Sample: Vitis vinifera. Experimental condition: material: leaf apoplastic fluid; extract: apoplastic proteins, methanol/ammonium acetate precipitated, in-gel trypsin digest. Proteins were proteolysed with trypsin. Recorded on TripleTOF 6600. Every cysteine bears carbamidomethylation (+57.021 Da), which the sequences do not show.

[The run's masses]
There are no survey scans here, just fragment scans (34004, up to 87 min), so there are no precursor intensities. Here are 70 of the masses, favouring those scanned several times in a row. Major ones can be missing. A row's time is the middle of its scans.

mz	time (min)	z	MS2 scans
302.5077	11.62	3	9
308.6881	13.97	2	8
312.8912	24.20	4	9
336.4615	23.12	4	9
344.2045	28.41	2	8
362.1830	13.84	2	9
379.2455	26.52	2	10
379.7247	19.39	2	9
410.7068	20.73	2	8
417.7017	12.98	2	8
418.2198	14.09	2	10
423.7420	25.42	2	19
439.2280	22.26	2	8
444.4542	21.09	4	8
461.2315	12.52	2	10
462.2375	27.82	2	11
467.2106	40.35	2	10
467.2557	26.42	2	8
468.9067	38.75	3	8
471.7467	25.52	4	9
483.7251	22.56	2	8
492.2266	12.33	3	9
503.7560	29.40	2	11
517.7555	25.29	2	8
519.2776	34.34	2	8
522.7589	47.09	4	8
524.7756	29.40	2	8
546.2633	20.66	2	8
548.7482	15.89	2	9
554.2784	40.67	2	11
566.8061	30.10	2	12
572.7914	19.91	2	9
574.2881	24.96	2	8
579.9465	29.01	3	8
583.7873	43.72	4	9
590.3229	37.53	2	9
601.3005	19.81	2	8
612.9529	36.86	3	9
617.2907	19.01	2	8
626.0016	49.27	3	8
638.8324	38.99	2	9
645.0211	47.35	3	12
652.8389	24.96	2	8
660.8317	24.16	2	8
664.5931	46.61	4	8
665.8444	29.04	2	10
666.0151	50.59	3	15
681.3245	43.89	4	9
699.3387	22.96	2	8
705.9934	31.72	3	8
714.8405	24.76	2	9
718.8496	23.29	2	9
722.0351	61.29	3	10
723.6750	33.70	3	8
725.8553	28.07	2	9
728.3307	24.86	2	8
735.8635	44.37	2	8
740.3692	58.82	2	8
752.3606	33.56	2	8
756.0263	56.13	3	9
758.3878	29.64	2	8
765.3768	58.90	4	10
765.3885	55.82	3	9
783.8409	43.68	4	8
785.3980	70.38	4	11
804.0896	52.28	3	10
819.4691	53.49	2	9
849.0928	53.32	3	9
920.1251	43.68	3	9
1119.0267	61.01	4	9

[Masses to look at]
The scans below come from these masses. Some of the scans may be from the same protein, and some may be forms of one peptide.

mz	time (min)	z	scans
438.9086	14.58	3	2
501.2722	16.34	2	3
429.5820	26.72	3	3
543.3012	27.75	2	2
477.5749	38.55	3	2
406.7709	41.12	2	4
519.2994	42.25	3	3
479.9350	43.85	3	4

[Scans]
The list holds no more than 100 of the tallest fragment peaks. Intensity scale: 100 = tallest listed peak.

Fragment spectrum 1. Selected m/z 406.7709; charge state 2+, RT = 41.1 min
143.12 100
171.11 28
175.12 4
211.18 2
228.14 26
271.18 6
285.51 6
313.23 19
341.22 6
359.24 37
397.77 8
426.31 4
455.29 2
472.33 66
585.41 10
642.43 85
Assignments: y1 +R 175.12 | y3 +AI 359.24 | y4 +I 472.33 | y5 +L 585.41 | y6 +G 642.43 | b2 +GL 171.11 | b3 +G 228.14 | b4 +L 341.22 | y2-NH3 271.18 | y4-NH3 455.29 | a2 143.12 | a4 313.23 | precursor-H2O²⁺ 397.77
Best match: GLGLIAIR 0.99

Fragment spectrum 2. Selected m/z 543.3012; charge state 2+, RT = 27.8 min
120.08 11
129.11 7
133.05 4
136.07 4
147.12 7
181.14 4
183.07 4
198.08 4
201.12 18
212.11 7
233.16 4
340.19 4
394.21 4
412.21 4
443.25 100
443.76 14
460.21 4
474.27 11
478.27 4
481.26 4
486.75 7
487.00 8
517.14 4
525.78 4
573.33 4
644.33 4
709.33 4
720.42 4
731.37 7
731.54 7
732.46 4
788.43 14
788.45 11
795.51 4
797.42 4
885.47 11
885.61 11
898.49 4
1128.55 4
Assignments: y1 +K 147.12 | y4 +PVM 474.27 | y5 +V 573.33 | y7 +GT 731.37 | y8 +G 788.43 | y9 +P 885.47 | y9²⁺ 443.25 | y10²⁺ +S 486.75 | b2 +IS 201.12 | b5 +PGG 412.21 | y10-NH3²⁺ 478.27 | b5-H2O 394.21
Best match: ISPGGTVPVMK 0.90

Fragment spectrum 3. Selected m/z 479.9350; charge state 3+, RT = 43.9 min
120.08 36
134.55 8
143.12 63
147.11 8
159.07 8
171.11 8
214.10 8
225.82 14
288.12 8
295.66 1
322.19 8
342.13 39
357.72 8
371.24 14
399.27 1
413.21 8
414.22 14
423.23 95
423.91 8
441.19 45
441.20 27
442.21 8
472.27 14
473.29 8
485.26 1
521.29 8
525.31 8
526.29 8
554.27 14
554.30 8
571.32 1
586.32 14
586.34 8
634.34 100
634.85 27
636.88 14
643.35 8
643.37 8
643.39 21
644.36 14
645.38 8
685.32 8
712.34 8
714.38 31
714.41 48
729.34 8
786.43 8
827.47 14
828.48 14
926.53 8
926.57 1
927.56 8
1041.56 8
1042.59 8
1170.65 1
Assignments: y1 +K 147.11 | y4 +WRP 586.34 | y5 +G 643.37 | y5²⁺ 322.19 | y6 +A 714.41 | y6²⁺ 357.72 | y7 +I 827.47 | y8 +V 926.57 | y9 +D 1041.56 | y9²⁺ 521.29 | y10 +E 1170.65 | y11²⁺ +P 634.34 | y11³⁺ 423.23 | b2 +GL 171.11 | a2 143.12 | internal-PED 342.13 | internal-PEDV 441.20 | internal-PEDV M+1 442.21 | y7 M+1 828.48
Best match: GLPEDVIAGWRPK 0.99

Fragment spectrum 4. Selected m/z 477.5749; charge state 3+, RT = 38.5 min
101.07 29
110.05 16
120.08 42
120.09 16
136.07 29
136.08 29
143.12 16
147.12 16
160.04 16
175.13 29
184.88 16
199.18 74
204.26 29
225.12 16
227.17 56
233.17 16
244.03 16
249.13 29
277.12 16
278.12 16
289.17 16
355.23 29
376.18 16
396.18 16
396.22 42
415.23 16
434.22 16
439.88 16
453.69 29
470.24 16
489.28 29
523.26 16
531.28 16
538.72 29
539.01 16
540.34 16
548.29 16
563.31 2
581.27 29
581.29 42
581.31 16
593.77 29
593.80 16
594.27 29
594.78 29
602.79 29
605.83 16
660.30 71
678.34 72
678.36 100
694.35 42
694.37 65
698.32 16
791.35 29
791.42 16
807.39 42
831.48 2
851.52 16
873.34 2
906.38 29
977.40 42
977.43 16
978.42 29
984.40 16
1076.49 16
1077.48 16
Assignments: y4 376.18 | y5 +F 523.26 | y6 +H 660.30 | y7 +M 791.35 | y7²⁺ 396.18 | y8 +D 906.38 | y8²⁺ 453.69 | y9 +A 977.40 | y10 +V 1076.49 | y11²⁺ +Q 602.79 | y12³⁺ +L 439.88 | b2 +IL 227.17 | b3 +Q 355.23 | y11-H2O²⁺ 593.77 | y11-NH3²⁺ 594.27 | b10-NH3²⁺ 548.29 | a2 199.18 | immonium Q 101.07 | immonium F 120.08 | y11-NH3²⁺ M+1 594.78 | y10 M+1 1077.48
Best match: ILQVADMHFGDGK 0.99

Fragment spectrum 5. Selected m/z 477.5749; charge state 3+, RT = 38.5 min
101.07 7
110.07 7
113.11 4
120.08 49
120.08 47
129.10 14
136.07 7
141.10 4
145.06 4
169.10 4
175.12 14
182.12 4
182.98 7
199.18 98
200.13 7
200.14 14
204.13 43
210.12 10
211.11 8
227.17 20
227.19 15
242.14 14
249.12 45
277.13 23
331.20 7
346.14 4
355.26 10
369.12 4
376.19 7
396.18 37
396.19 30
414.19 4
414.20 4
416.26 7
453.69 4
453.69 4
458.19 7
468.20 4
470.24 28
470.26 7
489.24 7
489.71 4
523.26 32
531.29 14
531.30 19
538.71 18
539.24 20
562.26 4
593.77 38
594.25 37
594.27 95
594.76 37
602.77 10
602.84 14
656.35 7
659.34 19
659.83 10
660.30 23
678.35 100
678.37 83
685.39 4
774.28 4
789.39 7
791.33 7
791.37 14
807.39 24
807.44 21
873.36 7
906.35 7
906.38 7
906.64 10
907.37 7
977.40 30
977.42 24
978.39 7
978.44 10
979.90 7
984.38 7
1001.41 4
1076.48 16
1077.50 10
The same precursor as scan 4 and at about the same time. The peaks in common include scan 4's y4, y5, y6, y7²⁺, y8, y8²⁺, y9 and y10.
Assignments: y2 +GK 204.13 | y4 +GD 376.19 | y5 +F 523.26 | y6 +H 660.30 | y7 +M 791.37 | y7²⁺ 396.18 | y8 +D 906.38 | y8²⁺ 453.69 | y9 +A 977.42 | y10 +V 1076.48 | y11²⁺ +Q 602.77 | y1-H2O 129.10 | y11-H2O²⁺ 593.77 | y11-NH3²⁺ 594.27 | a2 199.18 | internal-QVAD 414.20 | immonium Q 101.07 | immonium H 110.07 | immonium F 120.08 | y11-NH3²⁺ M+1 594.76 | y8 M+1 907.37 | y10 M+1 1077.50
Best match: ILQVADMHFGDGK 0.99

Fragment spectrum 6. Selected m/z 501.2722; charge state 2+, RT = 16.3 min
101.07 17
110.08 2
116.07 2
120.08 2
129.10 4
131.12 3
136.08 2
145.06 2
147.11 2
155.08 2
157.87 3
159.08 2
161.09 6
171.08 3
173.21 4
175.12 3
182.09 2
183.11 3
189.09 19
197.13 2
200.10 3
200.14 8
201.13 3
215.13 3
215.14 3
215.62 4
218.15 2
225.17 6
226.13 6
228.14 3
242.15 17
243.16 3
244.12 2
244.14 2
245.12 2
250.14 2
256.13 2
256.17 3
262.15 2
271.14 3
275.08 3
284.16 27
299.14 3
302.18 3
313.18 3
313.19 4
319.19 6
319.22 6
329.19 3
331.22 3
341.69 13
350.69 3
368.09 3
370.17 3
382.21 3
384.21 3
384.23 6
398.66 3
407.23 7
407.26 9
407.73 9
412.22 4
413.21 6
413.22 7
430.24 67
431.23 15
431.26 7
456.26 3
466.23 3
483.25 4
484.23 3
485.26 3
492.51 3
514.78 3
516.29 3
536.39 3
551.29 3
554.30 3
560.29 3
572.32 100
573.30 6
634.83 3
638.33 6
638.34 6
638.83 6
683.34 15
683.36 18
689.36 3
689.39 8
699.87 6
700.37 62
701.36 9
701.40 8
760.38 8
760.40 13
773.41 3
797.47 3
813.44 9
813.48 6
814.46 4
Assignments: y1 +R 175.12 | y2 +S 262.15 | y7 700.37 | y7²⁺ 350.69 | y8 +L 813.44 | y8²⁺ 407.23 | b2 +TS 189.09 | b3 +L 302.18 | b4 +Q 430.24 | b6 +AA 572.32 | y2-H2O 244.14 | y2-NH3 245.12 | y4-NH3 413.22 | y7-NH3 683.34 | y7-H2O²⁺ 341.69 | b2-H2O 171.08 | b3-H2O 284.16 | b4-H2O 412.22 | b4-NH3 413.21 | b5-H2O 483.25 | b5-NH3 484.23 | b6-H2O 554.30 | a2 161.09 | internal-AS 159.08 | internal-SL-H2O 183.11 | internal-QA 200.10 | internal-SL 201.13 | internal-LQ 242.15 | internal-PAS 256.13 | internal-QAA 271.14 | internal-LQA 313.19 | internal-LQAA 384.23 | immonium Q 101.07
Best match: TSLQAAPASR 0.99

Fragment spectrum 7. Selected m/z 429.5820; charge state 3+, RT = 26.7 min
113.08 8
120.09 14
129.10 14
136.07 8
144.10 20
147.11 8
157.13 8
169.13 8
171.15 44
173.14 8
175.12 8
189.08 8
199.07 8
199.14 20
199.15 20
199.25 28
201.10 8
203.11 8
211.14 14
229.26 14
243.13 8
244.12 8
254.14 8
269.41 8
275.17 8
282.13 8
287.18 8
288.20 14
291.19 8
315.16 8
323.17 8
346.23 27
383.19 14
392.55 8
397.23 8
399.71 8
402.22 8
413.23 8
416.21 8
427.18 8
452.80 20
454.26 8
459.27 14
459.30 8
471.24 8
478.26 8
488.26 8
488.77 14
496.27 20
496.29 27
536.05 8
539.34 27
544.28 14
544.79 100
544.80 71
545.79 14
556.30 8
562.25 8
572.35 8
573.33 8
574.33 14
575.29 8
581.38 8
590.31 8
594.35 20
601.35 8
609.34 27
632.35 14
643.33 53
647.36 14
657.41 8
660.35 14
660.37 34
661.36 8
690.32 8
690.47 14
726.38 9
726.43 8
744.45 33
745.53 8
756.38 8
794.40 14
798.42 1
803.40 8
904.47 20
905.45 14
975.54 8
Assignments: y1 +K 147.11 | y5 690.32 | y6 +L 803.40 | y6²⁺ 402.22 | y7 +T 904.47 | y8 +A 975.54 | y8²⁺ 488.26 | y9²⁺ +L 544.80 | y10²⁺ +V 594.35 | b2 +VV 199.14 | b7 726.43 | y1-H2O 129.10 | y4-NH3 544.28 | a2 171.15
Best match: VVLATLEEREK 0.99

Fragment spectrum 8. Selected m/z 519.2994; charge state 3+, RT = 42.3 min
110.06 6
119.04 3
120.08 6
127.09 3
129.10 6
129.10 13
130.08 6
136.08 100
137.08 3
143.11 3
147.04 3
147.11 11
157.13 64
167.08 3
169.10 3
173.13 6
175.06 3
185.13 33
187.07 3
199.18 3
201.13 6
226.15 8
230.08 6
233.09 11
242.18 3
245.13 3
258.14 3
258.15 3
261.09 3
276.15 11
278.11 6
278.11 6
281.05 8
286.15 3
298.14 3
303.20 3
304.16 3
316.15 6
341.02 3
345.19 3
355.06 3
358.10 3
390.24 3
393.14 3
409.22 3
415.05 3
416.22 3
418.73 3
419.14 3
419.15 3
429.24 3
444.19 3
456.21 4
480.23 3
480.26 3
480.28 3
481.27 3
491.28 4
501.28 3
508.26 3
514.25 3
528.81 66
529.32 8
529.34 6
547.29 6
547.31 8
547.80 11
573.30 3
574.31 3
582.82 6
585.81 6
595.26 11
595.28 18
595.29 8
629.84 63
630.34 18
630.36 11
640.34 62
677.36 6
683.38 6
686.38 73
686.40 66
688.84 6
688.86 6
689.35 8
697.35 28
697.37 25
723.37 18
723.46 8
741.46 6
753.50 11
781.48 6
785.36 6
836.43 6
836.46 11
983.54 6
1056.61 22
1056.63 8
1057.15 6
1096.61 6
Assignments: y1 +K 147.11 | y2 +E 276.15 | y6 741.46 | y8²⁺ +AF 480.28 | y9 +P 1056.63 | y9²⁺ 528.81 | y11²⁺ +SD 629.84 | y12²⁺ +L 686.38 | b2 +AL 185.13 | y1-H2O 129.10 | y1-NH3 130.08 | y2-H2O 258.14 | y6-H2O 723.46 | y12-H2O²⁺ 677.36 | b11-NH3²⁺ 582.82 | a2 157.13 | internal-LSD 316.15 | immonium F 120.08 | y9²⁺ M+1 529.32 | y11²⁺ M+1 630.34
Best match: ALLSDPAFRPLVEK 0.99
Another precursor seems to contribute: YNDASGILKDAFSR, charge 3, m/z 519.60; its peaks: b2 278.11 | b3 393.14 | y3 409.22 | y5 595.28 | y6 723.37 | y7 836.46

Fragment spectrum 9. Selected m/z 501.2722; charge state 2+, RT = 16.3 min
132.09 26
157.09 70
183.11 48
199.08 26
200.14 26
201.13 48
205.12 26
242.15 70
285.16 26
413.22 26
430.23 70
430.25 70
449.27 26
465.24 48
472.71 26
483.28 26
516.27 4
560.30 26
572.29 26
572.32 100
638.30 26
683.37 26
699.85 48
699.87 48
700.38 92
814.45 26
Assignments: y4 430.25 | y6 +AA 572.32 | y7 +Q 700.38 | b4 430.23 | y5-H2O 483.28 | y7-NH3 683.37 | b4-NH3 413.22 | internal-SL 201.13 | internal-LQ 242.15
Best match: TSLQAAPASR 0.90

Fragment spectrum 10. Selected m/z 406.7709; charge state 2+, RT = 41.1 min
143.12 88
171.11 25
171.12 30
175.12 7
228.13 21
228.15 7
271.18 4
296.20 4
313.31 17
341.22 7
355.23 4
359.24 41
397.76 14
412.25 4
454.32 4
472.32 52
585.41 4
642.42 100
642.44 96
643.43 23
Same precursor as scan 1 and at about the same time. Recurring here: that scan's b2, b3, b4, y1, y3, y4, y5 and y6.
Assignments: y1 +R 175.12 | y3 +AI 359.24 | y4 +I 472.32 | y5 +L 585.41 | y6 +G 642.42 | b2 +GL 171.12 | b3 +G 228.13 | b4 +L 341.22 | b5 +I 454.32 | y2-NH3 271.18 | y4-NH3²⁺ 228.15 | a2 143.12 | precursor-H2O²⁺ 397.76 | internal-GLIA 355.23 | y6 M+1 643.43
Best match: GLGLIAIR 0.99

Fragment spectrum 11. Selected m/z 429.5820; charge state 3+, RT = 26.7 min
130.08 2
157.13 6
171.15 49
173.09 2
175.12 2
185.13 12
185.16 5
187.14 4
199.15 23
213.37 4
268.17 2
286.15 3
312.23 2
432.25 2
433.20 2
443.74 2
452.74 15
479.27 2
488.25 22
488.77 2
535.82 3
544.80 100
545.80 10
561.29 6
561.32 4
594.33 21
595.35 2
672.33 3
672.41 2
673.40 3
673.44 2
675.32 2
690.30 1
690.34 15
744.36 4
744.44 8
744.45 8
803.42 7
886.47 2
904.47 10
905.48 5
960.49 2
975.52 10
Same precursor as scan 7 and at about the same time. Shared peaks include that scan's b2, y7, y8, y8²⁺ and y9²⁺.
Assignments: y3 +REK 432.25 | y4 +E 561.29 | y5 +E 690.34 | y6 +L 803.42 | y7 +T 904.47 | y7²⁺ 452.74 | y8 +A 975.52 | y8²⁺ 488.25 | y9²⁺ +L 544.80 | y10²⁺ +V 594.33 | b2 +VV 199.15 | b3 +L 312.23 | y1-NH3 130.08 | y5-H2O 672.33 | y7-H2O 886.47 | y7-H2O²⁺ 443.74 | a2 171.15 | internal-LA-CO 157.13 | internal-AT 173.09 | internal-LA 185.13 | internal-ER 286.15 | y7 M+1 905.48
Best match: VVLATLEEREK 0.99

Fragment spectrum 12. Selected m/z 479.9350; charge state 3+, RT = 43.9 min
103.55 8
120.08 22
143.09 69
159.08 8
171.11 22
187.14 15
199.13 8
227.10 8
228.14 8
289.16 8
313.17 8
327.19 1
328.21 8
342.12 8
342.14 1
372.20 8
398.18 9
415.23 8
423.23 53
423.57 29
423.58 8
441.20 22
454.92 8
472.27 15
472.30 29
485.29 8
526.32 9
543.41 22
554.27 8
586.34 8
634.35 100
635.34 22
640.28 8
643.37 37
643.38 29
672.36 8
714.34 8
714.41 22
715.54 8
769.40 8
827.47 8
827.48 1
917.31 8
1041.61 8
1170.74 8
Same precursor as scan 3 and at about the same time. The peaks in common include that scan's b2, y4, y5, y6, y7, y11²⁺ and y11³⁺.
Assignments: y4 586.34 | y5 +G 643.37 | y6 +A 714.41 | y7 +I 827.48 | y9 +DV 1041.61 | y11²⁺ +PE 634.35 | y11³⁺ 423.23 | b2 +GL 171.11 | internal-PEDV 441.20 | y11³⁺ M+1 423.57
Best match: GLPEDVIAGWRPK 0.99

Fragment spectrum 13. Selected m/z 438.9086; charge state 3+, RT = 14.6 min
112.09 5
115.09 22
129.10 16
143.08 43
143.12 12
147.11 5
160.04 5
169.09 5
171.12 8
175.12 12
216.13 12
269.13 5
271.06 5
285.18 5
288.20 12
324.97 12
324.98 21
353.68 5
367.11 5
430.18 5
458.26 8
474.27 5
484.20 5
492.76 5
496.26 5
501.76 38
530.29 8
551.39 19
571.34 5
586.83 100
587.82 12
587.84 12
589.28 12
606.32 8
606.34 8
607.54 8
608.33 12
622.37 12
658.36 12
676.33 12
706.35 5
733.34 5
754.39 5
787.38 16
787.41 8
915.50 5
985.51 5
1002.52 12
Assignments: y1 +R 175.12 | y2 +L 288.20 | y4 +NQ 530.29 | y5 +Q 658.36 | y6 +E 787.41 | y7 +K 915.50 | y7²⁺ 458.26 | y8 +S 1002.52 | y8²⁺ 501.76 | y10²⁺ +AV 586.83 | b2 +AA 143.08 | y8-NH3 985.51 | y8-H2O²⁺ 492.76 | a2 115.09 | internal-AV-CO 143.12 | internal-AV 171.12 | internal-SK 216.13 | immonium R-NH3 112.09
Best match: AAAVSKEQNQLR 0.99

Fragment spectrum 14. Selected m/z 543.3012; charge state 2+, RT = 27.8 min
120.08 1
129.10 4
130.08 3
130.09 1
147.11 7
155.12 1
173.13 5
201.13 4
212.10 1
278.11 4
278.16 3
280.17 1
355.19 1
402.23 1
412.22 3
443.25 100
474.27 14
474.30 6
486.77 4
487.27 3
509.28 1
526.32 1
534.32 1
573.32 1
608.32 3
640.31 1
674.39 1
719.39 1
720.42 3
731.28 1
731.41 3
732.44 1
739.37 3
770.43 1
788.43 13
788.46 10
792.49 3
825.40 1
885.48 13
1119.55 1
Same precursor as scan 2 and at about the same time. Shared peaks include scan 2's b5, y4, y5, y8, y9 and y9²⁺.
Assignments: y1 +K 147.11 | y2 +M 278.16 | y4 +PV 474.27 | y5 +V 573.32 | y6 +T 674.39 | y7 +G 731.41 | y8 +G 788.43 | y9 +P 885.48 | y9²⁺ 443.25 | y10²⁺ +S 486.77 | b2 +IS 201.13 | b4 +PG 355.19 | b5 +G 412.22 | y1-H2O 129.10 | y1-NH3 130.08 | y8-H2O 770.43 | b3-H2O 280.17 | a2 173.13 | precursor-H2O²⁺ 534.32 | internal-PGG 212.10
Best match: ISPGGTVPVMK 0.90

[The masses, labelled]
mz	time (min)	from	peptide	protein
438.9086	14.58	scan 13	AAAVSKEQNQLR	Putative inactive purple acid phosphatase 29 (A0A438DAV3)
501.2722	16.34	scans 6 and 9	TSLQAAPASR	Pectinesterase inhibitor domain-containing protein (A0ABY9DC36)
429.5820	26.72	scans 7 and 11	VVLATLEEREK	Putative inactive purple acid phosphatase 29 (A0A438DAV3)
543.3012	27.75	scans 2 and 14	ISPGGTVPVMK	GST N-terminal domain-containing protein (A0ABY9D9W0)
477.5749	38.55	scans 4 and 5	ILQVADMHFGDGK	Putative inactive purple acid phosphatase 29 (A0A438DAV3)
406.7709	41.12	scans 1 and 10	GLGLIAIR	Pectinesterase inhibitor domain-containing protein (A0ABY9DC36)
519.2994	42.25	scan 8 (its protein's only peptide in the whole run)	ALLSDPAFRPLVEK	L-ascorbate peroxidase (A0ABY9C1H8) (rests on one peptide)
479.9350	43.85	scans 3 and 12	GLPEDVIAGWRPK	GST N-terminal domain-containing protein (A0ABY9D9W0)

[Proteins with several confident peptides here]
- Scans 1, 6, 9 and 10: 2 peptides of Pectinesterase inhibitor domain-containing protein (VitviT2T_023217, A0ABY9DC36). These scans cover residues 51-60 and 66-73 of its 182 residues.
- Scans 2, 3, 12 and 14: 2 peptides of GST N-terminal domain-containing protein (VitviT2T_021624, A0ABY9D9W0). These scans cover residues 105-115 and 248-260 of its 263 residues.
- Scans 4, 5, 7, 11 and 13: 3 peptides of Putative inactive purple acid phosphatase 29 (PAP29_3, A0A438DAV3). These scans cover residues 32-43, 52-64 and 354-364 of its 462 residues.